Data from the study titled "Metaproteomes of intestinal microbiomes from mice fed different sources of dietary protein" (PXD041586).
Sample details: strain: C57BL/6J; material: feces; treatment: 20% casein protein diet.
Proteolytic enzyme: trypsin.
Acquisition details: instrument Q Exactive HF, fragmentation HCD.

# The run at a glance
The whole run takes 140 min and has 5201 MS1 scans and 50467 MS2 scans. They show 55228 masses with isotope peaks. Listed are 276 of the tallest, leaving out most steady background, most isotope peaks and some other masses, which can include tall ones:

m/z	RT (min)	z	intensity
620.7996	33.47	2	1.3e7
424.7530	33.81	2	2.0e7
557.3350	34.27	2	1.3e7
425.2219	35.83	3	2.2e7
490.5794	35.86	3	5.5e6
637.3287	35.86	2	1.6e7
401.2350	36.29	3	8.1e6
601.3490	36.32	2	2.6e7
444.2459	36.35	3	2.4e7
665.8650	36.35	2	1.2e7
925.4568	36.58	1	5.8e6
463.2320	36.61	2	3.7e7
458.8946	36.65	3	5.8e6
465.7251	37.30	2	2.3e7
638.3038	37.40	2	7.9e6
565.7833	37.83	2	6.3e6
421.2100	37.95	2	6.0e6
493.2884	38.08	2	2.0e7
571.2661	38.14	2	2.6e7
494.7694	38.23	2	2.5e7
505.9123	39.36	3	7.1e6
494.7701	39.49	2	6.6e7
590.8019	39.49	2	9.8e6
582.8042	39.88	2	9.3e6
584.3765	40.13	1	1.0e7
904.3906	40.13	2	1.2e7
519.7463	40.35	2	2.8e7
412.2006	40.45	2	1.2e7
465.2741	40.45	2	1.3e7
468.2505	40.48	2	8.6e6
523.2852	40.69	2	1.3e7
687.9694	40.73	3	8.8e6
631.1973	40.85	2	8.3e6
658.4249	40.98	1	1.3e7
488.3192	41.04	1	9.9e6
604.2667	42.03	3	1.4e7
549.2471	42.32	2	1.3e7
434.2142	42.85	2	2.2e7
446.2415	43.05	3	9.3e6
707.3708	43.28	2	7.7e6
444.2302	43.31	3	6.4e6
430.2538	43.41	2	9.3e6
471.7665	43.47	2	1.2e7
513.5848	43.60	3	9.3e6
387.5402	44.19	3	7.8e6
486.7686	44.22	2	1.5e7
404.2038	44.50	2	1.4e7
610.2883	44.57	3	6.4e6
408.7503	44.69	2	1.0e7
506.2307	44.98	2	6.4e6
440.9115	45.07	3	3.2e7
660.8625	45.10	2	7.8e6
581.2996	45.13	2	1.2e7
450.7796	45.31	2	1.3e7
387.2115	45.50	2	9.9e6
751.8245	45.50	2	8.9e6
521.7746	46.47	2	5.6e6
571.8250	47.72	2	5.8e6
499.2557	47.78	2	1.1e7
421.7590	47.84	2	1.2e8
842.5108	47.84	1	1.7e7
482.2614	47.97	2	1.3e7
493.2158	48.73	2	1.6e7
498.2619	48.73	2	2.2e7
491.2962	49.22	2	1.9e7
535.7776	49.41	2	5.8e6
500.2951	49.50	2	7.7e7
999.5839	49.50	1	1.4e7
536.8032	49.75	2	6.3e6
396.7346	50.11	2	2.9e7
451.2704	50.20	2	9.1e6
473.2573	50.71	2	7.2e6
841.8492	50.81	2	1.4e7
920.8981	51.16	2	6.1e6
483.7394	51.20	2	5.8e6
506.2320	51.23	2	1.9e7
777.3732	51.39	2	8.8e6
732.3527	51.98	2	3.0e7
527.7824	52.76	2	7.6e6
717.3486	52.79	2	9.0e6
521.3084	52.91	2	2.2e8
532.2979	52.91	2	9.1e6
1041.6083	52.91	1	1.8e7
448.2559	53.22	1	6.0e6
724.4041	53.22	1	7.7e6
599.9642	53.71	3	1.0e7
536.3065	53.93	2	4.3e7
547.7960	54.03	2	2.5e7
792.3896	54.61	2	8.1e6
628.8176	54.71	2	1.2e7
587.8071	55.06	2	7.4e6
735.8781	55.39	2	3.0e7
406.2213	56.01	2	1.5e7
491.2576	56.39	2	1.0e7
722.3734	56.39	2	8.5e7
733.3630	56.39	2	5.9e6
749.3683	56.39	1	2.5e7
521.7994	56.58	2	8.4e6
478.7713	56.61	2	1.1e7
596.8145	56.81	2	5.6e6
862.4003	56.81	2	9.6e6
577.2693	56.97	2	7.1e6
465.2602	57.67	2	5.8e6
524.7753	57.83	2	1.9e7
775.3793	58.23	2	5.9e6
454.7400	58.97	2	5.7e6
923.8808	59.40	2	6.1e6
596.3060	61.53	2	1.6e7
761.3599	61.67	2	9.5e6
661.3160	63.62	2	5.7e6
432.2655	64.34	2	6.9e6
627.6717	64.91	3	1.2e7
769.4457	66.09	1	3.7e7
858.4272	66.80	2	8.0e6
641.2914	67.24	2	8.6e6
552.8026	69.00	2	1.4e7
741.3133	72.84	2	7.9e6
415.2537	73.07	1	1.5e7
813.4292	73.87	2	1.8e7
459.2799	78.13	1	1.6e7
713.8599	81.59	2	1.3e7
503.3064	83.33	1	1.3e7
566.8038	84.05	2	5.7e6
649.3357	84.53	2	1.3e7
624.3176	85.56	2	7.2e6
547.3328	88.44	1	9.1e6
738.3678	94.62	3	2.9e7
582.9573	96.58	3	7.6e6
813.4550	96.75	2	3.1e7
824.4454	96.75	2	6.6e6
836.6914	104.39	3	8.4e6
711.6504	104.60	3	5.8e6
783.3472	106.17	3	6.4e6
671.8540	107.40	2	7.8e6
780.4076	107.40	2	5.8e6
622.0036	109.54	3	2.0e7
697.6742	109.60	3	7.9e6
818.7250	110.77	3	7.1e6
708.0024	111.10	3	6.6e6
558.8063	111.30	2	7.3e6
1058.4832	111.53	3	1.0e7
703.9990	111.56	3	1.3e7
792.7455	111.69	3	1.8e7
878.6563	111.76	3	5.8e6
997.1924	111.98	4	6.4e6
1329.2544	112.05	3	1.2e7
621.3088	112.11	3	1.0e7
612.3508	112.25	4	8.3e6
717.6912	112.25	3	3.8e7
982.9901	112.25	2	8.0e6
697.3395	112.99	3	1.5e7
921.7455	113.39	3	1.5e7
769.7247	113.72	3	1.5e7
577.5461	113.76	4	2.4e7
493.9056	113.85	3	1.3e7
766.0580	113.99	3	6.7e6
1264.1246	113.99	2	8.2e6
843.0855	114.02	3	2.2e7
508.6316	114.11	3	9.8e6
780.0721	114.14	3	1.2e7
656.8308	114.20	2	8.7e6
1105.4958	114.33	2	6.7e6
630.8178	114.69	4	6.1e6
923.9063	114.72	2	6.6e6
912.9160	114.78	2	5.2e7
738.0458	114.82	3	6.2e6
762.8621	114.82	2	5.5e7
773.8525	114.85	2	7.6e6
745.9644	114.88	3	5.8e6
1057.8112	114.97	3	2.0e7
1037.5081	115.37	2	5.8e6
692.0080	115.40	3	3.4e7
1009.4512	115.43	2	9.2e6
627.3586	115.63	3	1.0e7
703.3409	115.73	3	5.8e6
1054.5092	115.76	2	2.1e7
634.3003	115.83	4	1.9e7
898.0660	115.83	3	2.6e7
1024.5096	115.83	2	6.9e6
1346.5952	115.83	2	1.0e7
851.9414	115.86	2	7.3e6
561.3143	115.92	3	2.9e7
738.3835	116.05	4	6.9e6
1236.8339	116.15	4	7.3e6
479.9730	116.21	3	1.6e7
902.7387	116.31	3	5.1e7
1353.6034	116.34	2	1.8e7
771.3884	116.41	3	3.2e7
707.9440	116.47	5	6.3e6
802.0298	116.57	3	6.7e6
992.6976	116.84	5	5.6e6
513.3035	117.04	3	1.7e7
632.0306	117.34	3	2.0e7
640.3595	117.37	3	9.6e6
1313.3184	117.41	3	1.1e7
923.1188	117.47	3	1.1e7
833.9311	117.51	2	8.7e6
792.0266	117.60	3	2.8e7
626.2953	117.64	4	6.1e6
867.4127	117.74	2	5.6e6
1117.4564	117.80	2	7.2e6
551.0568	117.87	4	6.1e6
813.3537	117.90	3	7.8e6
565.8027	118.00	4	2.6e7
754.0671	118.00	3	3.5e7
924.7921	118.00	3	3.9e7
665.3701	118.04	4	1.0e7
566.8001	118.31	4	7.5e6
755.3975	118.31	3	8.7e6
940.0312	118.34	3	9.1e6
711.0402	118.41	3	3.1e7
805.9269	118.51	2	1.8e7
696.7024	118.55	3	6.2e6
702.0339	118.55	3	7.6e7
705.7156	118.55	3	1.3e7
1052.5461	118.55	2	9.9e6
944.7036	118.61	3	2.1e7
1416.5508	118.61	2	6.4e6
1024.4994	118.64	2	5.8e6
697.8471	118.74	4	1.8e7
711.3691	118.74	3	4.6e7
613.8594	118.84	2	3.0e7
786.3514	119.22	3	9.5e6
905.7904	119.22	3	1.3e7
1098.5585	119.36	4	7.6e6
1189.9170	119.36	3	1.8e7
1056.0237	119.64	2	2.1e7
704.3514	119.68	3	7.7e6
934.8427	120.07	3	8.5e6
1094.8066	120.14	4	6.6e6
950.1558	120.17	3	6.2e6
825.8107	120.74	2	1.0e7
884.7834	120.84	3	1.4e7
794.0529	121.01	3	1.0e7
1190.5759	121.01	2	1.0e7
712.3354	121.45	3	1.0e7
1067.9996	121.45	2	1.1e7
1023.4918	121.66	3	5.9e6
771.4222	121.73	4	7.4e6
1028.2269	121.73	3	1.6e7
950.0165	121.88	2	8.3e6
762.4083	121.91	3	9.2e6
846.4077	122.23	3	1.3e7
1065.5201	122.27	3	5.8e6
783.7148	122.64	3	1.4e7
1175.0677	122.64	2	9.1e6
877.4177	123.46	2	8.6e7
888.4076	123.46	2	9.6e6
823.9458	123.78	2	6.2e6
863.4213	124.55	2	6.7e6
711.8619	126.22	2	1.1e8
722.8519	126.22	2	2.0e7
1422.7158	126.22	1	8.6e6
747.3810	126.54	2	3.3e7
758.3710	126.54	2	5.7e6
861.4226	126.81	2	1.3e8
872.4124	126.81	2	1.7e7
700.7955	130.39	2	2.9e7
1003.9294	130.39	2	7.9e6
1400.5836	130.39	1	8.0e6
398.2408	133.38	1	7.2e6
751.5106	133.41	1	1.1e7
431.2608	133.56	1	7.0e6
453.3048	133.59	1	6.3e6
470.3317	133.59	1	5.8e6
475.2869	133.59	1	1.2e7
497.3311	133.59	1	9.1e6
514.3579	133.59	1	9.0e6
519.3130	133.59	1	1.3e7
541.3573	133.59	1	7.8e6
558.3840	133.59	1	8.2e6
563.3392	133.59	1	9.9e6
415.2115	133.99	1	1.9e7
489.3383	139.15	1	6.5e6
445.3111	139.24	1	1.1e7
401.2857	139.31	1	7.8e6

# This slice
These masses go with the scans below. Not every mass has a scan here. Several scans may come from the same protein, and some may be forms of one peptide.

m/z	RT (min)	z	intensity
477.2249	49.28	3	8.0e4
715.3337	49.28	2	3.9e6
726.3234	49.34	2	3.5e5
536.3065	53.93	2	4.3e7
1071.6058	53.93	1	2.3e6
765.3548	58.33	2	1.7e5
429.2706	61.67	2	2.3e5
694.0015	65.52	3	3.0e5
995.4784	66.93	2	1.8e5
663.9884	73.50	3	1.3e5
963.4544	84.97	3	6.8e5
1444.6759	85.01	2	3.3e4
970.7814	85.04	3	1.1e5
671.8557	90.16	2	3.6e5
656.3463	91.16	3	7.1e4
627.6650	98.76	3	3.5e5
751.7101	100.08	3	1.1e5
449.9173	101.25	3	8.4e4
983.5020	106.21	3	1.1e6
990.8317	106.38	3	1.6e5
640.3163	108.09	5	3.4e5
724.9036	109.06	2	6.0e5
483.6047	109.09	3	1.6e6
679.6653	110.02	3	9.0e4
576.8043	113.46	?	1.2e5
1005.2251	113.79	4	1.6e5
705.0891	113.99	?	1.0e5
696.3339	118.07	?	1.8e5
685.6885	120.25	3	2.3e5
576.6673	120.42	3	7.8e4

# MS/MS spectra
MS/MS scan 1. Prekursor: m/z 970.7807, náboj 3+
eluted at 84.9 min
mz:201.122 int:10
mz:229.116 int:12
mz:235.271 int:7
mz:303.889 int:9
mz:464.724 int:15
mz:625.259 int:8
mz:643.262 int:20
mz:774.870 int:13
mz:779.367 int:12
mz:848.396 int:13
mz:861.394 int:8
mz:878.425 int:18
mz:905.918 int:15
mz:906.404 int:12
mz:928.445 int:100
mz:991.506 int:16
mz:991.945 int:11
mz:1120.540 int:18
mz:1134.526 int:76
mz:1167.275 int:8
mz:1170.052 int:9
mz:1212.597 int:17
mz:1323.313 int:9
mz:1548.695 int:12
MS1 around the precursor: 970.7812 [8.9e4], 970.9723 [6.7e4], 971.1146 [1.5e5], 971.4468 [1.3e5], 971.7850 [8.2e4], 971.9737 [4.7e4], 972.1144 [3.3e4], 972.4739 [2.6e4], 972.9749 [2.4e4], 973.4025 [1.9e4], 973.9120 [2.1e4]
Top candidate: no reliable match

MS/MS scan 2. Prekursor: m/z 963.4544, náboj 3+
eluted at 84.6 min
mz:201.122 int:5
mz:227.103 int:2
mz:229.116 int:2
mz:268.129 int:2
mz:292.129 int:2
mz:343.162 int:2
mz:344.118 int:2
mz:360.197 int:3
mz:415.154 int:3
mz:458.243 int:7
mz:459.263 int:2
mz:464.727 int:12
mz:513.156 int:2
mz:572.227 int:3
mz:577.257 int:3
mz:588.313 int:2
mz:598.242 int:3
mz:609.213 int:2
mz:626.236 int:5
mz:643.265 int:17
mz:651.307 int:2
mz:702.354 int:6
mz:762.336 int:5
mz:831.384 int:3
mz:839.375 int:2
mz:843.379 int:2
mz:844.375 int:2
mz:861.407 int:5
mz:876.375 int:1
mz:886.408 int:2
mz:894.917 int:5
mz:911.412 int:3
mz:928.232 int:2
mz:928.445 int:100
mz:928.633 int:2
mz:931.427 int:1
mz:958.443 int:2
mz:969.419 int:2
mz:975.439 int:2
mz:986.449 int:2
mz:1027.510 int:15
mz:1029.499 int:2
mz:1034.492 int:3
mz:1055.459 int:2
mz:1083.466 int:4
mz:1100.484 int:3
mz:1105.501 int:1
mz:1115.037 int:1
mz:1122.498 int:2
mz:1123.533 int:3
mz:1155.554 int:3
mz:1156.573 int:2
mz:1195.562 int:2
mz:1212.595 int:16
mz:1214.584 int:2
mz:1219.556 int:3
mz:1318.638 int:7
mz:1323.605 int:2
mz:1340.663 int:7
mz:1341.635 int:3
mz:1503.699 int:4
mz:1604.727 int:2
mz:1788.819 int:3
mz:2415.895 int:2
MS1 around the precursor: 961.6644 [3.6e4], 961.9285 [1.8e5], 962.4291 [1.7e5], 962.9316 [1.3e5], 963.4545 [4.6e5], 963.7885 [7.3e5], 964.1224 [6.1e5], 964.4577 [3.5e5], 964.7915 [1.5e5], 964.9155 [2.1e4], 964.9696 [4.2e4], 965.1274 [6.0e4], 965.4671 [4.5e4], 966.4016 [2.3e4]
Top candidate: DINDNAPVFNPSTYQGQVPENEVNAR
Posterior probability: 99%
Alternative assignments: none
Assigned peaks: a2 at 201.12, internal PE at 227.10, b2 at 229.12, internal YQ at 292.13, b3 at 343.16, internal NDN at 344.12, y3 at 360.20, internal NDNA at 415.15, y4 at 459.26, y8^2+ at 464.73, b5 at 572.23, internal PSTYQ at 577.26, y5 at 588.31, b6-NH3 at 626.24, b6 at 643.27, y6 at 702.35, y7 at 831.38, b8 at 839.38, y16-NH3^2+ at 886.41, y16^2+ at 894.92, y8-NH3 at 911.41, y8 at 928.45, b9-NH3 at 969.42, b9 at 986.45, y9 at 1027.51, b10-NH3 at 1083.47, b10 at 1100.48, y20-NH3^2+ at 1115.04, y20^2+ at 1123.53, y10 at 1155.55, y11-NH3 at 1195.56, y11 at 1212.60, y12-NH3 at 1323.61, y12 at 1340.66, y13 at 1503.70, y14 at 1604.73, y16 at 1788.82

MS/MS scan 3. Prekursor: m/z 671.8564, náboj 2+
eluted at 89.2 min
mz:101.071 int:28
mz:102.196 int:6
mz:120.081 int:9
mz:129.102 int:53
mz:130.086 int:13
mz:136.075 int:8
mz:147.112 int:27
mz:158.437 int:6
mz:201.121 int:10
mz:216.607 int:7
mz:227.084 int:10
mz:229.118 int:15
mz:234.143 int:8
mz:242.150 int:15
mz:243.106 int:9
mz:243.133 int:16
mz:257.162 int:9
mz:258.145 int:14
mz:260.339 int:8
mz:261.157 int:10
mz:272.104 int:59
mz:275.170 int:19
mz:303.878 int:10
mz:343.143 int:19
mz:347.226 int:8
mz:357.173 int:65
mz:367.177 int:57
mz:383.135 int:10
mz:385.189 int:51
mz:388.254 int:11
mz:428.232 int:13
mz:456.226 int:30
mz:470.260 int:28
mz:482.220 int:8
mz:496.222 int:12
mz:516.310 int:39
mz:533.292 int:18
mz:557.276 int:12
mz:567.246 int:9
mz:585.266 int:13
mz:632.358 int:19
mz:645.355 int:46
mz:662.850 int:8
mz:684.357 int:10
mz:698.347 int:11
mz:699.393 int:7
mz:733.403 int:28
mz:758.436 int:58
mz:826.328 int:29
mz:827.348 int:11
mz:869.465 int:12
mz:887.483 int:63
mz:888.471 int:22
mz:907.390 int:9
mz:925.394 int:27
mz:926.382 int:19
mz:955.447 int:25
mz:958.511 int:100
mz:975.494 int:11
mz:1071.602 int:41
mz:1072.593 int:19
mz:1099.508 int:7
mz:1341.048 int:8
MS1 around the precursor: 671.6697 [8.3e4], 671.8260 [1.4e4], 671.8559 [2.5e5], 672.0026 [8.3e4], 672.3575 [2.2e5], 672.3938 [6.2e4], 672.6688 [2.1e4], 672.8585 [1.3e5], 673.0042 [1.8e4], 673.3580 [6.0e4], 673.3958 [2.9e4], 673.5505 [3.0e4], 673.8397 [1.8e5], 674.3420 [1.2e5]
Top candidate: C(pyrocam)KLAELEGALQK
Posterior probability: 75%
Alternative assignments: none
Assigned peaks: immonium Q at 101.07, y1-H2O at 129.10, y1-NH3 at 130.09, y1 at 147.11, internal LQ at 242.15, internal EL at 243.13, y2-H2O at 257.16, y2-NH3 at 258.15, b2 at 272.10, y2 at 275.17, b3-H2O at 367.18, b3 at 385.19, y3 at 388.25, a4 at 428.23, b4 at 456.23, y5 at 516.31, a5 at 557.28, b5 at 585.27, y6 at 645.36, p-H2O^2+ at 662.85, b6 at 698.35, y7 at 758.44, y8-H2O at 869.47, y8 at 887.48, b9 at 955.45, y9 at 958.51, y10 at 1071.60

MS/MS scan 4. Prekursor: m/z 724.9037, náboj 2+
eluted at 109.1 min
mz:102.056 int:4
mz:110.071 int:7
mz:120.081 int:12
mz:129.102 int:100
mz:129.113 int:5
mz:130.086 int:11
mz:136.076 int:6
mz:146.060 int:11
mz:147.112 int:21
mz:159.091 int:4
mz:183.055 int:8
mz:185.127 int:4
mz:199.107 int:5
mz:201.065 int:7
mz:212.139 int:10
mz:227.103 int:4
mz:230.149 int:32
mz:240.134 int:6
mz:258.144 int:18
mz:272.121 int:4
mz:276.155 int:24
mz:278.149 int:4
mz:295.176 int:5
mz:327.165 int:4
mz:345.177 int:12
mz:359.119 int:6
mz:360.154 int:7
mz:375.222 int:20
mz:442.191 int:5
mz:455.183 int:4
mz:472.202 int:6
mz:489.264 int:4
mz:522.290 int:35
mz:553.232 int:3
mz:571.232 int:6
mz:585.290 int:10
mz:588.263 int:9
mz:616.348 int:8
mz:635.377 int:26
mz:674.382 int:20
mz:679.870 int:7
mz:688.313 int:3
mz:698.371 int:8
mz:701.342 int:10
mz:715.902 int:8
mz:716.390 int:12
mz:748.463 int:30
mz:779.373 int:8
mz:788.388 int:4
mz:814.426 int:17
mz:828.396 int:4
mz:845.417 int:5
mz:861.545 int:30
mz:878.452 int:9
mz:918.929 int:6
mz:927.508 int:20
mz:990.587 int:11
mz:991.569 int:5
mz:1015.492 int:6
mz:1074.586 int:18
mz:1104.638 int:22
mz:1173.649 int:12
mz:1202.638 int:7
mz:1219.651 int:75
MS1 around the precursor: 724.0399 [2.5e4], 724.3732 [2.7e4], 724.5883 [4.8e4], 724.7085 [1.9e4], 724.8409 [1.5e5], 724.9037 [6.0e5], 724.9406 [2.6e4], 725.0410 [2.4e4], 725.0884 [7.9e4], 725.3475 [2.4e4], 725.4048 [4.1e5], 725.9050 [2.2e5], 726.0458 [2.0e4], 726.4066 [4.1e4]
Top candidate: TKDNEILLFVEK
Posterior probability: 99%
Alternative assignments: none
Assigned peaks: immonium E at 102.06, immonium F at 120.08, y1-H2O at 129.10, y1-NH3 at 130.09, y1 at 147.11, b2-H2O at 212.14, b2 at 230.15, y2-H2O at 258.14, y2 at 276.16, b3-H2O at 327.17, b3 at 345.18, internal DNE at 359.12, y3 at 375.22, b4-NH3 at 442.19, internal DNEI at 472.20, y4 at 522.29, b5-NH3 at 571.23, b5 at 588.26, y5 at 635.38, y11^2+ at 674.38, b6 at 701.34, p-H2O^2+ at 715.90, p-NH3^2+ at 716.39, y6 at 748.46, b7 at 814.43, y7 at 861.55, b8 at 927.51, y8 at 990.59, b9 at 1074.59, y9 at 1104.64, b10 at 1173.65, y10-NH3 at 1202.64, y10 at 1219.65

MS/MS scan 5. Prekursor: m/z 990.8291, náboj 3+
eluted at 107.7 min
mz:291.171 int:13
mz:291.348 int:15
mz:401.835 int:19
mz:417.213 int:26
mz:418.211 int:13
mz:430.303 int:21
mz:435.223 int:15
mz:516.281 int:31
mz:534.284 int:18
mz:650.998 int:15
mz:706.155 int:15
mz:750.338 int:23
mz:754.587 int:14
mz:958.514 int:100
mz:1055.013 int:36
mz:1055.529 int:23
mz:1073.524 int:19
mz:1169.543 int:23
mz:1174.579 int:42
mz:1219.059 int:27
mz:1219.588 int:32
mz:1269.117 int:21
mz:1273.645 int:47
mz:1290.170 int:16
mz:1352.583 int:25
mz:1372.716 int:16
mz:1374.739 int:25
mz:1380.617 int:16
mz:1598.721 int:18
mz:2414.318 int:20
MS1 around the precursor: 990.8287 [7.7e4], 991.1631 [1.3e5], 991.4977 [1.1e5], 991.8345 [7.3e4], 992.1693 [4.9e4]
Top candidate: AVYTVVNDPDQQFVVVTDPTTNDGILK, carrying a sodium ion in place of a proton (+21.982 Da) at an undetermined site
Posterior probability: 40%
Alternative assignments: none
Assigned peaks: b4-H2O at 417.21, y4 at 430.30, b4 at 435.22, b5-H2O at 516.28, b5 at 534.28, y9 at 958.51, y19^2+ at 1055.01, y10-H2O at 1055.53, y10 at 1073.52, y21^2+ at 1169.54, y11 at 1174.58, y12 at 1273.65, b12 at 1352.58, y13 at 1372.72, b14 at 1598.72

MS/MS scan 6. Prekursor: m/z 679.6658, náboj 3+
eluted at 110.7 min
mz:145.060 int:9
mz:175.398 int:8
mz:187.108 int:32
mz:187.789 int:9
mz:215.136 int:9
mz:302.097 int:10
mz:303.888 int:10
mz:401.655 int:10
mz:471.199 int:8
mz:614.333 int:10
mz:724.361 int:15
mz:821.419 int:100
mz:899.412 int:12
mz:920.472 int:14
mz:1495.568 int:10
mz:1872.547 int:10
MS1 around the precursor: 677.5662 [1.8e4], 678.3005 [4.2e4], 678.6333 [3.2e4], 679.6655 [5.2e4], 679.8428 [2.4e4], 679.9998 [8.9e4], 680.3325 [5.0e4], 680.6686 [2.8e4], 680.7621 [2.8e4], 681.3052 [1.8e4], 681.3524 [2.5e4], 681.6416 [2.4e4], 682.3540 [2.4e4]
Top candidate: DGEM(ox)VYVIGHVPPGFFEK
Posterior probability: 90%
Alternative assignments: none
Assigned peaks: a2 at 145.06, b3 at 302.10, y11^2+ at 614.33, y6 at 724.36, y7 at 821.42, y8 at 920.47

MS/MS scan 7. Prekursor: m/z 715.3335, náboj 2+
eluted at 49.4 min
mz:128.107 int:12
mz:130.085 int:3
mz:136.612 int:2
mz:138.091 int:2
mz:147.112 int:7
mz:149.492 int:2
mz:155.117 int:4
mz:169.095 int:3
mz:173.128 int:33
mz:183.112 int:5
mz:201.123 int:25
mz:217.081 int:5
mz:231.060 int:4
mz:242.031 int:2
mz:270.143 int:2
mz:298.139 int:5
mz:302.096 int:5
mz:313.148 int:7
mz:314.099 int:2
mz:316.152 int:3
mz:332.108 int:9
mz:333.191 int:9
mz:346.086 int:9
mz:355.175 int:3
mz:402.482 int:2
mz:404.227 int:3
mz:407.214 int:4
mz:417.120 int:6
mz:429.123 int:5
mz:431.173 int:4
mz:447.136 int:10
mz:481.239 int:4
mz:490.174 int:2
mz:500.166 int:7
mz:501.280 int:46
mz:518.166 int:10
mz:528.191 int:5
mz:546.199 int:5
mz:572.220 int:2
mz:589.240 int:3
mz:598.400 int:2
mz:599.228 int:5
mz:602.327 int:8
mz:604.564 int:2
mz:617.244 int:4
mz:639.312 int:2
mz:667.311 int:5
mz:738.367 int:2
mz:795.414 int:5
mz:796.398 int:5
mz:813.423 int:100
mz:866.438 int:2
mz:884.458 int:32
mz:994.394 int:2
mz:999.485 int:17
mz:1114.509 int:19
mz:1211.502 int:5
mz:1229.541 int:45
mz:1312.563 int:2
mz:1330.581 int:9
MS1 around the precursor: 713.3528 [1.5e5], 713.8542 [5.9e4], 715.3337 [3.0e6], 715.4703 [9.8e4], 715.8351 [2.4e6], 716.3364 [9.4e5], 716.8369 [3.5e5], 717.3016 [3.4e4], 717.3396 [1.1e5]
Top candidate: VTDDDAPNTPAWK
Posterior probability: 99%
Alternative assignments: none
Assigned peaks: y1-NH3 at 130.09, y1 at 147.11, internal AP at 169.10, a2 at 173.13, b2-H2O at 183.11, b2 at 201.12, internal TD at 217.08, internal DD at 231.06, internal TPA at 270.14, b3-H2O at 298.14, internal DDA at 302.10, internal PNT at 313.15, internal TDD-H2O at 314.10, b3 at 316.15, internal TDD at 332.11, y2 at 333.19, internal DDD at 346.09, internal PAW at 355.18, y3 at 404.23, y7^2+ at 407.21, internal DDDA at 417.12, b4 at 431.17, internal TDDD at 447.14, internal PNTPA at 481.24, y4 at 501.28, b5-H2O at 528.19, b5 at 546.20, a6 at 589.24, b6-H2O at 599.23, y5 at 602.33, b6 at 617.24, y7-H2O at 795.41, y7-NH3 at 796.40, y7 at 813.42, y8-H2O at 866.44, y8 at 884.46, y9 at 999.49, y10 at 1114.51, y11 at 1229.54, y12-H2O at 1312.56, y12 at 1330.58

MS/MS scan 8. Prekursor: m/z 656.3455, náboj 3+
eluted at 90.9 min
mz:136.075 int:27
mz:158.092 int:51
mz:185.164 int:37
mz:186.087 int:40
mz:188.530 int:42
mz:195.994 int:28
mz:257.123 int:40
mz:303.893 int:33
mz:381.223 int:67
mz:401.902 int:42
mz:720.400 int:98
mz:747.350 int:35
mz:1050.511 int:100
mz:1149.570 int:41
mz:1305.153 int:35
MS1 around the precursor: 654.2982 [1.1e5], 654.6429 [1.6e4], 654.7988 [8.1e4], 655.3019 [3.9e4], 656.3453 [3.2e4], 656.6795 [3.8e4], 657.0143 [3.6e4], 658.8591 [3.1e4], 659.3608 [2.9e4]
Top candidate: NAAIAYTIVSQDPELPHK
Posterior probability: 90%
Alternative assignments: none
Assigned peaks: immonium Y at 136.08, a2 at 158.09, b2 at 186.09, b3 at 257.12, y3 at 381.22, y6 at 720.40, y9 at 1050.51, y10 at 1149.57

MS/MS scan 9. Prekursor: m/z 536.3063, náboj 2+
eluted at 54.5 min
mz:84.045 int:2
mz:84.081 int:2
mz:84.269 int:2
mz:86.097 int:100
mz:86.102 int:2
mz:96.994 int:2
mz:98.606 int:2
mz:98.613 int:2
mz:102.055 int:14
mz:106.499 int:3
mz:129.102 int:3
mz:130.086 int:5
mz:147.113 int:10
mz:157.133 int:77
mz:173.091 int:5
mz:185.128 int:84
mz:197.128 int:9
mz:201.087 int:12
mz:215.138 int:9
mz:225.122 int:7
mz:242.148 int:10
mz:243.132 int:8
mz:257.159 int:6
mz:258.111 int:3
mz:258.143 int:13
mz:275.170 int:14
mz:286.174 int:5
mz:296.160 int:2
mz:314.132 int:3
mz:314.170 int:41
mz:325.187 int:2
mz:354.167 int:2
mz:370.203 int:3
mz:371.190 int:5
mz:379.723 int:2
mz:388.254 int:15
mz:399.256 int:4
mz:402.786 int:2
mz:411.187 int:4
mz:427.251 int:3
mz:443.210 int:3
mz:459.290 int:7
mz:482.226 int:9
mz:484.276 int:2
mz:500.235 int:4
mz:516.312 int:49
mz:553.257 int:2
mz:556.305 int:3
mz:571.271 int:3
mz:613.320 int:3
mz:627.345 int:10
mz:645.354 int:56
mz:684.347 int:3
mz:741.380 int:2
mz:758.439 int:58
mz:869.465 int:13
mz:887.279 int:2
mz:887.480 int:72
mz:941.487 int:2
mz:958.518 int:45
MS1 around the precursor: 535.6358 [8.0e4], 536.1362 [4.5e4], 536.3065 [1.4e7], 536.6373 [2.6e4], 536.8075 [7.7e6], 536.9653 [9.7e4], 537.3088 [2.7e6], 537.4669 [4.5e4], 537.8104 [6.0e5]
Top candidate: LAELEGALQK
Posterior probability: 99%
Alternative assignments: none
Assigned peaks: immonium E-H2O at 84.05, immonium K-NH3 at 84.08, immonium L/I at 86.10, immonium E at 102.06, y1-H2O at 129.10, y1-NH3 at 130.09, y1 at 147.11, a2 at 157.13, internal AE-CO at 173.09, b2 at 185.13, internal AE at 201.09, internal EL-CO at 215.14, internal EL-H2O at 225.12, internal LQ at 242.15, internal EL at 243.13, y2-H2O at 257.16, y2-NH3 at 258.14, y2 at 275.17, a3 at 286.17, b3-H2O at 296.16, b3 at 314.17, internal LEGA at 371.19, y7^2+ at 379.72, y3 at 388.25, a4 at 399.26, b4 at 427.25, internal AELE at 443.21, y4 at 459.29, y5 at 516.31, b6 at 613.32, y6-H2O at 627.35, y6 at 645.35, y7 at 758.44, y8-H2O at 869.47, y8 at 887.48, y9-NH3 at 941.49, y9 at 958.52

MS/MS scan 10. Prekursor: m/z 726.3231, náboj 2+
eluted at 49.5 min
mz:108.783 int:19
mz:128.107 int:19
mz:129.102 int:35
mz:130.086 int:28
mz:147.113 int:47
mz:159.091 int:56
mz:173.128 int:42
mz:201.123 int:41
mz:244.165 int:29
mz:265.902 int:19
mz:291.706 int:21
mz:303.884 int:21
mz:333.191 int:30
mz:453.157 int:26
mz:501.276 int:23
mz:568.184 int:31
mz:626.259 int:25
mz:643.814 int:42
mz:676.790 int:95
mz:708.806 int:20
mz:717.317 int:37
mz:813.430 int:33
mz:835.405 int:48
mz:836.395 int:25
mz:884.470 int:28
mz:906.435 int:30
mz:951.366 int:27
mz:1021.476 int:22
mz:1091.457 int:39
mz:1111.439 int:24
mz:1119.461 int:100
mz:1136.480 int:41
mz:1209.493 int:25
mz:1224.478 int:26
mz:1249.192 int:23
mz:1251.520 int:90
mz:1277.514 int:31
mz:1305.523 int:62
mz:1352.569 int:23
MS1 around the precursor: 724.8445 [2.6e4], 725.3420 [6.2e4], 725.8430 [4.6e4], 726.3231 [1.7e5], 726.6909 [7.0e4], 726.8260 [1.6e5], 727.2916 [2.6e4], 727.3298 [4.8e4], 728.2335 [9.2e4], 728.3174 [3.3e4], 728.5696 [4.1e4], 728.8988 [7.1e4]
Compared with scan 7, the neutral mass is about 21.98 Da heavier. Recurring here: scan 7's b2, y1, y2, y4, y7 and y8. Shifted by that mass: that scan's b5 to 568.18, y9 to 1021.48, y10 to 1136.48, y11 to 1251.52, y12 to 1352.57.
Top candidate: VTDDDAPNTPAWK + a sodium ion in place of a proton (+21.982 Da) (site open)
Posterior probability: 90%
Alternative assignments: none
Assigned peaks: y1-H2O at 129.10, y1-NH3 at 130.09, y1 at 147.11, immonium W at 159.09, a2 at 173.13, b2 at 201.12, y2 at 333.19, y4 at 501.28, b5 at 568.18, y11^2+ at 626.26, y12^2+ at 676.79, p-H2O^2+ at 717.32, y7 at 813.43, y8 at 884.47, b9 at 951.37, y9 at 1021.48, a11 at 1091.46, b11 at 1119.46, y10 at 1136.48, y11 at 1251.52, b12 at 1305.52, y12 at 1352.57

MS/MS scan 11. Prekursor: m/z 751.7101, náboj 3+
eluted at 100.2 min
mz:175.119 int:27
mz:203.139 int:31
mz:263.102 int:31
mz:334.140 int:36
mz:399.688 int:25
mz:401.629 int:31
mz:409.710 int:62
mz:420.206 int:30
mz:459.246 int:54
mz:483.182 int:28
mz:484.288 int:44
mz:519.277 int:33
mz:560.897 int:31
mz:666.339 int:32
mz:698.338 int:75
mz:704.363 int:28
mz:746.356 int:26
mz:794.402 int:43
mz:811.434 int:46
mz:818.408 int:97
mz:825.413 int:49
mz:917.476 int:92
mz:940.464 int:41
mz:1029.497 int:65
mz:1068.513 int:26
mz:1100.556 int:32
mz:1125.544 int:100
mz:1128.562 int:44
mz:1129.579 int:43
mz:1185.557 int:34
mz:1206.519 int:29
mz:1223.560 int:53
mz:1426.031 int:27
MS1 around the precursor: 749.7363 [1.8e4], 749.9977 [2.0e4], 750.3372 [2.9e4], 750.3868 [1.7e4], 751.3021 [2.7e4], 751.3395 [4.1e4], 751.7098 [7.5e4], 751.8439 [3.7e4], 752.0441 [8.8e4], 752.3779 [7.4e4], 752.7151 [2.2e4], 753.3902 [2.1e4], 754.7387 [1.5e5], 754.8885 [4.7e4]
Top candidate: RVEVPEDFGVGQEITSYTAR
Posterior probability: 90%
Alternative assignments: none
Assigned peaks: y1 at 175.12, b4 at 484.29, y6 at 698.34, y7-NH3 at 794.40, y7 at 811.43, b7 at 825.41, y8 at 940.46, b9 at 1029.50, y9 at 1068.51, y10 at 1125.54, b10 at 1128.56

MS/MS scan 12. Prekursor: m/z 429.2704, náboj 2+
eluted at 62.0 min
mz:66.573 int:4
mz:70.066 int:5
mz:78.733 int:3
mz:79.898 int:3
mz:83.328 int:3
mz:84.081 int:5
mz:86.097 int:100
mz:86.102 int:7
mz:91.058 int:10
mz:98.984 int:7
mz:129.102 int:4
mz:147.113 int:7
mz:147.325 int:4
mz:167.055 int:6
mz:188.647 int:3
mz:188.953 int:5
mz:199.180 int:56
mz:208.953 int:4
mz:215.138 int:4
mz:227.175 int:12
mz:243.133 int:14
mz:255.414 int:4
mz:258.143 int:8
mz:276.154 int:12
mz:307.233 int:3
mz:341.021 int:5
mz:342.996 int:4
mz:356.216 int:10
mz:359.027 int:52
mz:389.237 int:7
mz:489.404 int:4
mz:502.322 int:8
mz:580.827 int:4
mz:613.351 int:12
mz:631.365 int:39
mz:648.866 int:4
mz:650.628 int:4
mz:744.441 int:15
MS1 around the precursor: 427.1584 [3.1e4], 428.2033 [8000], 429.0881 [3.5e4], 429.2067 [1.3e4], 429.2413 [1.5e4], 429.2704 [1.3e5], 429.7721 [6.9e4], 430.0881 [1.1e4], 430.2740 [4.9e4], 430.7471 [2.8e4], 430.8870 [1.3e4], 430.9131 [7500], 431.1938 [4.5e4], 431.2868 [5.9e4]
Top candidate: LIELLEK
Posterior probability: 95%
Alternative assignments: none
Assigned peaks: immonium K-NH3 at 84.08, immonium L/I at 86.10, y1-H2O at 129.10, y1 at 147.11, a2 at 199.18, internal IE-CO at 215.14, b2 at 227.18, internal IE at 243.13, y2-H2O at 258.14, y2 at 276.15, b3 at 356.22, y3 at 389.24, y4 at 502.32, y5-H2O at 613.35, y5 at 631.37, y6 at 744.44

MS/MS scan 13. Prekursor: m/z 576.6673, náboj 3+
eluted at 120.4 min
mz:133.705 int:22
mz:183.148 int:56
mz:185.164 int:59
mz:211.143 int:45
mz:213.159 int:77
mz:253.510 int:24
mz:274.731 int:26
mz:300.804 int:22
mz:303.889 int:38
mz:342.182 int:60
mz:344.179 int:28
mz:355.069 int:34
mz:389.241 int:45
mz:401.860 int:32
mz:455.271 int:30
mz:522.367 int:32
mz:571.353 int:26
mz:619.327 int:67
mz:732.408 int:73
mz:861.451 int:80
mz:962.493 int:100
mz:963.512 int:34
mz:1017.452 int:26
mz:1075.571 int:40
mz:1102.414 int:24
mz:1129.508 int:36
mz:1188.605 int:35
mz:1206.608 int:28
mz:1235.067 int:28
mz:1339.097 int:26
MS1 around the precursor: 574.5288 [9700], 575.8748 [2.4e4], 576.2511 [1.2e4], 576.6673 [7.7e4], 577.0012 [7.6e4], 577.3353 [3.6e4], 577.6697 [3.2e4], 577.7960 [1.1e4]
Top candidate: VLIVPQNFVVAARSQS
Posterior probability: 30%
Alternative assignments: none
Assigned peaks: a2 at 185.16, b2 at 213.16, b5 at 522.37, y6 at 619.33, y11-H2O at 1188.61, y11 at 1206.61

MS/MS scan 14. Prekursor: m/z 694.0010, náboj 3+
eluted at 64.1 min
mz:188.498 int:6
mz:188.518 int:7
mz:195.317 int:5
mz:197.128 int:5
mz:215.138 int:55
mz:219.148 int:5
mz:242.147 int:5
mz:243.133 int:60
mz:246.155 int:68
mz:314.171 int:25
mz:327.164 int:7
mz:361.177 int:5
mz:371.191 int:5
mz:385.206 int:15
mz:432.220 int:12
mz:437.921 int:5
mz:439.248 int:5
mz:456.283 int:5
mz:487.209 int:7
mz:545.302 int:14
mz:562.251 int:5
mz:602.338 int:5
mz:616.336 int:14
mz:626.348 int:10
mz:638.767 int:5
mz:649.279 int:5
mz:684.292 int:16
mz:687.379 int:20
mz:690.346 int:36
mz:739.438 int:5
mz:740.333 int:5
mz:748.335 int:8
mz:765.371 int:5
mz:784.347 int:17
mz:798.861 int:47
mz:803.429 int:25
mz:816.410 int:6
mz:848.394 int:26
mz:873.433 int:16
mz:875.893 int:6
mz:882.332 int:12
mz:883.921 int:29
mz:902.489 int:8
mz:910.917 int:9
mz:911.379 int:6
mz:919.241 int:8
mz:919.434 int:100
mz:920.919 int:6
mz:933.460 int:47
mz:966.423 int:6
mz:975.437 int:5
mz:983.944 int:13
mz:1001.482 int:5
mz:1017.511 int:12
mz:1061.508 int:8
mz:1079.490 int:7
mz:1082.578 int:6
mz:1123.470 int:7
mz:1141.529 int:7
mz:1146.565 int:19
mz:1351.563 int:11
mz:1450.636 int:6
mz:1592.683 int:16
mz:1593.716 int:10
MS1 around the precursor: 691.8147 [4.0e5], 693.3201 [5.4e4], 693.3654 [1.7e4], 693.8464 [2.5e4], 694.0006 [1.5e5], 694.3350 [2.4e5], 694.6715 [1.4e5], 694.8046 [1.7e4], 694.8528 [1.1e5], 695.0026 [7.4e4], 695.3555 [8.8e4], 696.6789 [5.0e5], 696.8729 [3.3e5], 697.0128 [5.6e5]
Top candidate: no peptide assigned

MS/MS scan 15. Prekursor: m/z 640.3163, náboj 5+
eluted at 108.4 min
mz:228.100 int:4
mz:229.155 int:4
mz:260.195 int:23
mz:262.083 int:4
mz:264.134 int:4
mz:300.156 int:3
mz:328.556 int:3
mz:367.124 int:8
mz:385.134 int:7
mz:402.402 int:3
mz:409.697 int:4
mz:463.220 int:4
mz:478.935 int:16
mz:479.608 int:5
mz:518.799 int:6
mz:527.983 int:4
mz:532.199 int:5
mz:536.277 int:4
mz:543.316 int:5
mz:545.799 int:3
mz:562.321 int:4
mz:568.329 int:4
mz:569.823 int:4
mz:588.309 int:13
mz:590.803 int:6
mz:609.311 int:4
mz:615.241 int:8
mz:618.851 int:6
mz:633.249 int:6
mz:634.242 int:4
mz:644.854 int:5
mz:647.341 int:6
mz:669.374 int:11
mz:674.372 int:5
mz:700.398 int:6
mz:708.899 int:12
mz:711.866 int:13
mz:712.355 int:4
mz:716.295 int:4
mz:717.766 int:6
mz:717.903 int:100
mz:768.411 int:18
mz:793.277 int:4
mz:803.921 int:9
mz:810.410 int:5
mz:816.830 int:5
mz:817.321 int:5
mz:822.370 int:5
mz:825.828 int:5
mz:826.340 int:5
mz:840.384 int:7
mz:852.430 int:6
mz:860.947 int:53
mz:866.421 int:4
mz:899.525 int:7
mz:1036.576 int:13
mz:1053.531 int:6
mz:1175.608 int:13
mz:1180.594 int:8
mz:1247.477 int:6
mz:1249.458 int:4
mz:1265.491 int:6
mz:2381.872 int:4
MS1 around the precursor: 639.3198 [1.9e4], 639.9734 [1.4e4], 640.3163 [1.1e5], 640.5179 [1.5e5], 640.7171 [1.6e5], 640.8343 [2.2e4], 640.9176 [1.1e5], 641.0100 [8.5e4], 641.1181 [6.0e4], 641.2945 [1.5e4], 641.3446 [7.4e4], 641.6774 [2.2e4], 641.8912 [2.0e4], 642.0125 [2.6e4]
Top candidate: EGSEFTC(cam)PDKNPSNSIPTTVHSLRPADIK
Posterior probability: 90%
Alternative assignments: none
Assigned peaks: y2 at 260.20, internal TC(cam) at 262.08, b4-H2O at 385.13, y13^3+ at 478.94, y9^2+ at 518.80, b5-H2O at 532.20, internal PTTVH at 536.28, y5 at 543.32, y10^2+ at 568.33, y11^2+ at 618.85, b11^2+ at 633.25, y12^2+ at 669.37, y13-H2O^2+ at 708.90, b13-H2O^2+ at 716.30, y13^2+ at 717.90, b7-H2O at 793.28, b15-H2O^2+ at 816.83, b15-NH3^2+ at 817.32, b15^2+ at 825.83, y8 at 899.53, y9 at 1036.58, b11-H2O at 1247.48, b11 at 1265.49

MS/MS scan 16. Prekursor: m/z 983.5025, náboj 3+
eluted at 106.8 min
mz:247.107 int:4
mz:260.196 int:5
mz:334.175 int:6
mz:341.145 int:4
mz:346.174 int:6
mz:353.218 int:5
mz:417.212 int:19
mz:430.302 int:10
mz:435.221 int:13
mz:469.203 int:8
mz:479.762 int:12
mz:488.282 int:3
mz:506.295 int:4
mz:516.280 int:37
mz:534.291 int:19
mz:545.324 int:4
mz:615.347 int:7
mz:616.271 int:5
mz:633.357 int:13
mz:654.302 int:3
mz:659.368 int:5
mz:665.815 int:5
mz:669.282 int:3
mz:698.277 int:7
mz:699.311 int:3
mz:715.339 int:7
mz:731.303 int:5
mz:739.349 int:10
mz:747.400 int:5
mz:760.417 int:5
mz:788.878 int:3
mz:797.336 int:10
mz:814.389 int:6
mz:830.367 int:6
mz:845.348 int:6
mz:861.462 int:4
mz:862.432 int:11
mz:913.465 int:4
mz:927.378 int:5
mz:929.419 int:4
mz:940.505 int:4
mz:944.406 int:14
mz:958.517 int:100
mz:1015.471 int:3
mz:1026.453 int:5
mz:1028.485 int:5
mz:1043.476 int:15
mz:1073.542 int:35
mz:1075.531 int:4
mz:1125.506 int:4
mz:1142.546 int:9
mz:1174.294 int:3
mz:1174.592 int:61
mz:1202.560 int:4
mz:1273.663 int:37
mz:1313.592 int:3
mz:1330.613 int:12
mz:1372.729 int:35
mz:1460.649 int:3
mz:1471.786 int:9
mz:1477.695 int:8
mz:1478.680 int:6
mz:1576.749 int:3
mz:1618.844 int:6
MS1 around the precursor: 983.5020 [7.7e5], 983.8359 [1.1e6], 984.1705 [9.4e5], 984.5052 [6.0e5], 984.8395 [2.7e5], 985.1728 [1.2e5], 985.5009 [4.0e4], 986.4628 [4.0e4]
Top candidate: AVYTVVNDPDQQFVVVTDPTTNDGILK
Posterior probability: 99%
Alternative assignments: none
Assigned peaks: y2 at 260.20, b3 at 334.18, internal PDQ at 341.15, b4-H2O at 417.21, y4 at 430.30, b4 at 435.22, internal PDQQ at 469.20, y9^2+ at 479.76, a5 at 506.30, b5-H2O at 516.28, b5 at 534.29, y5 at 545.32, b6-H2O at 615.35, internal PDQQF at 616.27, b6 at 633.36, y6 at 659.37, internal PDQQFV at 715.34, b7 at 747.40, y7 at 760.42, y8 at 861.46, b8 at 862.43, y9-H2O at 940.51, y9 at 958.52, y10 at 1073.54, y11 at 1174.59, b11 at 1202.56, y12 at 1273.66, b12-NH3 at 1313.59, b12 at 1330.61, y13 at 1372.73, b13-NH3 at 1460.65, y14 at 1471.79, b13 at 1477.70, b14 at 1576.75, y15 at 1618.84

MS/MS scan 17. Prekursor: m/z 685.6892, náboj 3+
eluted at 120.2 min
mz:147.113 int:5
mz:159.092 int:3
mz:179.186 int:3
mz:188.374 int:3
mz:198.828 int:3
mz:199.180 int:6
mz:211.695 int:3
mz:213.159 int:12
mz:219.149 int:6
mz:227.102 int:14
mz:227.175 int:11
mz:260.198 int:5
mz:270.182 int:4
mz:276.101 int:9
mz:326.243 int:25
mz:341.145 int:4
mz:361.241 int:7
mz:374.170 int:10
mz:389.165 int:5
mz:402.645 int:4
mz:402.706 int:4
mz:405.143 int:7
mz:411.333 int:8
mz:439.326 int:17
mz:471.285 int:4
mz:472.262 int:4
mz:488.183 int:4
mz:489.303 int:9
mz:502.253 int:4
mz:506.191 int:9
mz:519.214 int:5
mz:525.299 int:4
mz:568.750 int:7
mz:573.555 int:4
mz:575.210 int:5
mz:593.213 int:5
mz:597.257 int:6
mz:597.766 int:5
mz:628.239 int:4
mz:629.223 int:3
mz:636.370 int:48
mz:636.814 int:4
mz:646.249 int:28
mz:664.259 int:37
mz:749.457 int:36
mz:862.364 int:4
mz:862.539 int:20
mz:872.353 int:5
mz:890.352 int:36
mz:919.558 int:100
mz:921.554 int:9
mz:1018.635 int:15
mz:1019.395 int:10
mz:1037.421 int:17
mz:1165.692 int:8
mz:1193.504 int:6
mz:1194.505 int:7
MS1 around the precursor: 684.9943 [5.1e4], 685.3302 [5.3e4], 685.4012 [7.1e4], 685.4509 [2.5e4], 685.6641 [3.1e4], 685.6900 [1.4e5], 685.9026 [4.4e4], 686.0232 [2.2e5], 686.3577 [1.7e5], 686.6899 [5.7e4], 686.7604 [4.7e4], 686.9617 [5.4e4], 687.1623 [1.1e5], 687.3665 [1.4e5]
Top candidate: M(ox)QETSAPEFVGLIFQTLK
Posterior probability: 99%
Alternative assignments: none
Assigned peaks: y1 at 147.11, internal LI-CO at 199.18, internal PE at 227.10, internal LI at 227.18, y2 at 260.20, internal VGL at 270.18, b2 at 276.10, b3-CH4SO at 341.15, y3 at 361.24, internal PEF at 374.17, internal ETSA at 389.17, b3 at 405.14, b4-H2O at 488.18, y4 at 489.30, b4 at 506.19, b5-H2O at 575.21, y5 at 636.37, b6-H2O at 646.25, b6 at 664.26, y6 at 749.46, a8 at 862.36, y7 at 862.54, b8-H2O at 872.35, b8 at 890.35, y8 at 919.56, y9 at 1018.64, b9 at 1037.42, y10 at 1165.69, b11 at 1193.50, b11 M+1 at 1194.51

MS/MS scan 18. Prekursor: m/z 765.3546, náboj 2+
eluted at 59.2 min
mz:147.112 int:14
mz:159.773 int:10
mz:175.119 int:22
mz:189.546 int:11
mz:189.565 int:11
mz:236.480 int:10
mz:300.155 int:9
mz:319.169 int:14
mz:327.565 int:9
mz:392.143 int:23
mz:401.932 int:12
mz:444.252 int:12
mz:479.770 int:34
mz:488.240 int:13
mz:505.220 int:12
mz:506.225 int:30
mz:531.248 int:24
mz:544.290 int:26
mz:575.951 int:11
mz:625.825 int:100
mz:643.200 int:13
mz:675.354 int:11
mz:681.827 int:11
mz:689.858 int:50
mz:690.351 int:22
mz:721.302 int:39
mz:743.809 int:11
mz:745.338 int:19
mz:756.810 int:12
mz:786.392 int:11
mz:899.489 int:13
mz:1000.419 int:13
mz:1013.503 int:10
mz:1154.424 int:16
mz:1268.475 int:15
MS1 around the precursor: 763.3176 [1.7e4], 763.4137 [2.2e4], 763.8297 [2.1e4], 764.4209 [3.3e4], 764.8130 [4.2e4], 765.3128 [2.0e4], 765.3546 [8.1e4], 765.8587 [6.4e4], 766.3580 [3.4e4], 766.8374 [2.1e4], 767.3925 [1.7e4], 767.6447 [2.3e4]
Top candidate: unidentified

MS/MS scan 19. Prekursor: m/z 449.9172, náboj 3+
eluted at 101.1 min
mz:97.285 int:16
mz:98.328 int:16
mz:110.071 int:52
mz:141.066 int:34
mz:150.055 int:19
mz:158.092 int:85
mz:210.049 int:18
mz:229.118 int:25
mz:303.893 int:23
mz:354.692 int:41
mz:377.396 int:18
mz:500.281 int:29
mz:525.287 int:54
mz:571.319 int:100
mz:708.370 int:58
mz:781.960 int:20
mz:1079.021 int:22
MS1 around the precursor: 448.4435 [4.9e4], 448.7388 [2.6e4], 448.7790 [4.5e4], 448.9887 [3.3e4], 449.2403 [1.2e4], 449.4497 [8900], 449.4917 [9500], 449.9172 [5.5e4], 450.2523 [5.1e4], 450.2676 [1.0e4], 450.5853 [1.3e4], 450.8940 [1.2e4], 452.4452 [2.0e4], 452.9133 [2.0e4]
Top candidate: NALDILHAEVPR
Posterior probability: 90%
Alternative assignments: none
Assigned peaks: immonium H at 110.07, a2 at 158.09, internal LD at 229.12, y6^2+ at 354.69, y4 at 500.28, y9^2+ at 525.29, y5 at 571.32, y6 at 708.37

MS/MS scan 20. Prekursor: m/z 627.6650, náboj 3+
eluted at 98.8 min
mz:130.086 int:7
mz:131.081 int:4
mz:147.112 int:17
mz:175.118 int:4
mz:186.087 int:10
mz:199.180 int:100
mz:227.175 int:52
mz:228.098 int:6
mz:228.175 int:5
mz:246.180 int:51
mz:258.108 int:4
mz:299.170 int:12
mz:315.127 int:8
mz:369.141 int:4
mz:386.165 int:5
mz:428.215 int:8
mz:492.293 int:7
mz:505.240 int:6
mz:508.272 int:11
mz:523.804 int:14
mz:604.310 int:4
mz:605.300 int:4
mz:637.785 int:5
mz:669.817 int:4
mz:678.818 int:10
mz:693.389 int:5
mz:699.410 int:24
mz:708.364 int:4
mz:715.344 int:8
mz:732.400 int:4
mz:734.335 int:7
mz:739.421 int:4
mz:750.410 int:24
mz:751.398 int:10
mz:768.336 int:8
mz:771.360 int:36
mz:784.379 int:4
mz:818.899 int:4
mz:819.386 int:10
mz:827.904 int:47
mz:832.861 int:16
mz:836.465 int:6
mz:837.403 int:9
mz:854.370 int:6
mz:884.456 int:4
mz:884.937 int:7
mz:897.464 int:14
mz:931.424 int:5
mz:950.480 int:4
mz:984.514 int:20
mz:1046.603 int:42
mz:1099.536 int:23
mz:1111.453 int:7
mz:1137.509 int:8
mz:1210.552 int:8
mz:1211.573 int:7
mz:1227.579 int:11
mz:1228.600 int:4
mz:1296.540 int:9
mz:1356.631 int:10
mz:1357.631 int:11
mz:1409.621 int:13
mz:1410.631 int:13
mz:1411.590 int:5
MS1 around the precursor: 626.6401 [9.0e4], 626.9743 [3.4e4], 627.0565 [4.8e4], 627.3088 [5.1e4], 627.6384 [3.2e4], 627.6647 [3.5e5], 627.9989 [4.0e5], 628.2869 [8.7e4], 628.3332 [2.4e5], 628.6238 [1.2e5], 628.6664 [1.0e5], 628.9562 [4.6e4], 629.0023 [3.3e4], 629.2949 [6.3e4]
Top candidate: IILGQEQDSFGGKFDVK
Posterior probability: 99%
Alternative assignments: none
Assigned peaks: y1-NH3 at 130.09, y1 at 147.11, internal GQ at 186.09, a2 at 199.18, b2 at 227.18, b2 M+1 at 228.18, y2 at 246.18, internal QE at 258.11, internal LGQ at 299.17, internal GQE at 315.13, internal QEQ at 386.17, internal LGQE at 428.22, y4 at 508.27, y11-H2O^2+ at 605.30, y12-H2O^2+ at 669.82, y12^2+ at 678.82, y6 at 693.39, y7-H2O at 732.40, y13-NH3^2+ at 734.34, y7 at 750.41, y14^2+ at 771.36, y15-H2O^2+ at 818.90, y15-NH3^2+ at 819.39, y15^2+ at 827.90, b8 at 897.46, y10 at 1099.54, y12 at 1356.63, y12 M+1 at 1357.63

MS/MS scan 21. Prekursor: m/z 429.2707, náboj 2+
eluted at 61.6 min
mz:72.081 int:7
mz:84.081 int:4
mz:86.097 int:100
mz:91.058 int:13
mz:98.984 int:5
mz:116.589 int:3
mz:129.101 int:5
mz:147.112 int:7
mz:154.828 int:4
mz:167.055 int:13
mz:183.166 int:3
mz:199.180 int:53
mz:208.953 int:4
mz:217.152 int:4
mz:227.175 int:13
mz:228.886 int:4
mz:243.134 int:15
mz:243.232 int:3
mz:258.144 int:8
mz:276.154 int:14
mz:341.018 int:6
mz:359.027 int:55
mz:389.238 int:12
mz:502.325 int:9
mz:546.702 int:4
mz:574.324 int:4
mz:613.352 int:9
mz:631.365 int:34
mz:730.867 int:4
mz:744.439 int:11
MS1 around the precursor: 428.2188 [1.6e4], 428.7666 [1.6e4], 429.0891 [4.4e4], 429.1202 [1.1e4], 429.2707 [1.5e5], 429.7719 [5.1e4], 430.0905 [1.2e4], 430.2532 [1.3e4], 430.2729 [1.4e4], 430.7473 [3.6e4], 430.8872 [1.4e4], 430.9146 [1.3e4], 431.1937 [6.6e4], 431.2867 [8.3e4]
The same precursor as scan 12 and at about the same time. The peaks in common include scan 12's b2, y1, y2, y3, y4 and y5.
Top candidate: LIELLEK
Posterior probability: 95%
Alternative assignments: none
Assigned peaks: immonium K-NH3 at 84.08, immonium L/I at 86.10, y1-H2O at 129.10, y1 at 147.11, a2 at 199.18, b2 at 227.18, internal IE at 243.13, y2-H2O at 258.14, y2 at 276.15, y3 at 389.24, y4 at 502.33, y5-H2O at 613.35, y5 at 631.37

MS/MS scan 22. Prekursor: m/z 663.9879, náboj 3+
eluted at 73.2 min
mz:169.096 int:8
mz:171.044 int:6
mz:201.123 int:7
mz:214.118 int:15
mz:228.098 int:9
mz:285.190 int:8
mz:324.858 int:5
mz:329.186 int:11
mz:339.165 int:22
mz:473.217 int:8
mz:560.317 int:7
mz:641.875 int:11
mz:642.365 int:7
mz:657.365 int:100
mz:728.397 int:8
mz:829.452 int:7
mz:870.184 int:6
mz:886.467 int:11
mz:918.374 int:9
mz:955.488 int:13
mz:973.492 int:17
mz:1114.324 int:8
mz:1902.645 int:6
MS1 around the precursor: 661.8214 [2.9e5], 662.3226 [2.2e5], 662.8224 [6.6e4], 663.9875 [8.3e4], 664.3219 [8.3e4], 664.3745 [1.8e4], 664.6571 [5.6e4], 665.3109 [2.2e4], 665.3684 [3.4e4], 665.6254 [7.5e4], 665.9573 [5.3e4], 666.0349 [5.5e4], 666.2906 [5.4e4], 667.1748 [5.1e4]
Top candidate: GGVVC(cam)GDLC(cam)VSGTAPAVNTR
Posterior probability: 90%
Alternative assignments: none
Assigned peaks: internal AP at 169.10, b3 at 214.12, y6^2+ at 329.19, b5 at 473.22, y5 at 560.32, y6 at 657.37, y7 at 728.40, y8 at 829.45, y9 at 886.47, b9 at 918.37, y10-H2O at 955.49, y10 at 973.49

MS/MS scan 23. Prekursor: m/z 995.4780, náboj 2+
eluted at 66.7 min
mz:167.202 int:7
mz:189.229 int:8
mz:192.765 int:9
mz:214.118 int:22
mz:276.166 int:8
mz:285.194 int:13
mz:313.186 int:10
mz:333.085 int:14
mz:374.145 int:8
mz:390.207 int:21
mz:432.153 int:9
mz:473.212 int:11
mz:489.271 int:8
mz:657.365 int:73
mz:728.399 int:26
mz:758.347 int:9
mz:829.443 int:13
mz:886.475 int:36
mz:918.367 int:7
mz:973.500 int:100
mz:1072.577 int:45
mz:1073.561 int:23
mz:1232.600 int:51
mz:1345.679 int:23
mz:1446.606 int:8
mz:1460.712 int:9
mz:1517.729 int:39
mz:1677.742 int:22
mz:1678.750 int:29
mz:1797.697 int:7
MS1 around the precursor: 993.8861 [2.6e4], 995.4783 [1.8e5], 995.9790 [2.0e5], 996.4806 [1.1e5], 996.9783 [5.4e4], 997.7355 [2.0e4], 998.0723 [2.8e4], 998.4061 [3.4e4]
The same neutral mass as scan 22, in a different charge state, but 6 min earlier. Shared peaks include that scan's b3, b5, b9, y6, y7, y8, y9 and y10.
Top candidate: GGVVC(cam)GDLC(cam)VSGTAPAVNTR
Posterior probability: 99%
Alternative assignments: none
Assigned peaks: b3 at 214.12, y2 at 276.17, b4 at 313.19, internal C(cam)GD at 333.09, y3 at 390.21, internal VC(cam)GD at 432.15, b5 at 473.21, y4 at 489.27, y6 at 657.37, y7 at 728.40, b8 at 758.35, y8 at 829.44, y9 at 886.48, b9 at 918.37, y10 at 973.50, y11 at 1072.58, y12 at 1232.60, y13 at 1345.68, y14 at 1460.71, y15 at 1517.73, y16 at 1677.74, y16 M+1 at 1678.75

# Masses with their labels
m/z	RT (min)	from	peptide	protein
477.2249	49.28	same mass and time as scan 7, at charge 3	VTDDDAPNTPAWK	Cdh1
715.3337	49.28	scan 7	VTDDDAPNTPAWK	Cdh1
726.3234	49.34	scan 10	VTDDDAPNTPAWK with a sodium ion in place of a proton (+21.982 Da); the site is not settled	Cdh1
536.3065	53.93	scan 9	LAELEGALQK	Krt86 (or a close relative), a contaminant
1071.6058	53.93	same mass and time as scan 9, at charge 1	LAELEGALQK	Krt86 (or a close relative), a contaminant
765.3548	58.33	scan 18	no label	-
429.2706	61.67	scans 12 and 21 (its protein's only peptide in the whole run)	LIELLEK	Cltc (or a close relative) (rests on one peptide)
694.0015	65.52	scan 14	no label	-
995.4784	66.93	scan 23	GGVVC(cam)GDLC(cam)VSGTAPAVNTR	Krt86 (or a close relative), a contaminant
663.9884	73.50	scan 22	GGVVC(cam)GDLC(cam)VSGTAPAVNTR	Krt86 (or a close relative), a contaminant
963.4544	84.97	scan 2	DINDNAPVFNPSTYQGQVPENEVNAR	Cdh1
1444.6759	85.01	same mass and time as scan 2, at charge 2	DINDNAPVFNPSTYQGQVPENEVNAR	Cdh1
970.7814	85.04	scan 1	no label	-
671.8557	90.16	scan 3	C(pyrocam)KLAELEGALQK (uncertain)	Krt86 (or a close relative), a contaminant, if the peptide is right
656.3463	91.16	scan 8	NAAIAYTIVSQDPELPHK	Cdh1
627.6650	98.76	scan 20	IILGQEQDSFGGKFDVK	Mptx2
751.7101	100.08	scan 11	RVEVPEDFGVGQEITSYTAR	Cdh1
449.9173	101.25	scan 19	NALDILHAEVPR	Plb1
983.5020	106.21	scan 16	AVYTVVNDPDQQFVVVTDPTTNDGILK	Cdh1
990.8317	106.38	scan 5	AVYTVVNDPDQQFVVVTDPTTNDGILK plus a sodium ion in place of a proton (+21.982 Da), site not determined (only a guess)	Cdh1, if the peptide is right
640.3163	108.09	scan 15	EGSEFTC(cam)PDKNPSNSIPTTVHSLRPADIK	Plb1
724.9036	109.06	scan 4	TKDNEILLFVEK	Mptx2
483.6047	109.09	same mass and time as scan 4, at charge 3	TKDNEILLFVEK	Mptx2
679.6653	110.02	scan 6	DGEM(ox)VYVIGHVPPGFFEK	Smpdl3b
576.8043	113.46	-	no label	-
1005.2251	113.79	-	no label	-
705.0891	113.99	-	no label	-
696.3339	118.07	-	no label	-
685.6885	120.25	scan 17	M(ox)QETSAPEFVGLIFQTLK	Eps8l3
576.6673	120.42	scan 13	VLIVPQNFVVAARSQS (only a guess)	GY1, if the peptide is right

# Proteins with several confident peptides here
- Scans 2, 7, 8, 10, 11 and 16: 5 peptides of Cadherin-1 (Cdh1, P09803, Mus musculus). These scans cover residues 299-316, 369-394, 400-439 and 494-513 of its 884 residues. Scan 5 may belong here too.
- Scans 4 and 20: 2 peptides of Pentraxin family member (Mptx2, D3YYJ7, Mus musculus). These scans cover residues 75-86 and 150-166 of its 219 residues.
- Scans 9, 22 and 23: 2 peptides of Keratin, type II cuticular Hb6 (Krt86, P97861, Mus musculus), a common contaminant. These scans cover residues 368-377 and 433-452 of its 486 residues. 1 of the peptides could also come from a close relative. Scan 3 may belong here too.
- Scans 15 and 19: 2 peptides of Phospholipase B1, membrane-associated (Plb1, Q3TTY0, Mus musculus). These scans cover residues 368-396 and 540-551 of its 1478 residues.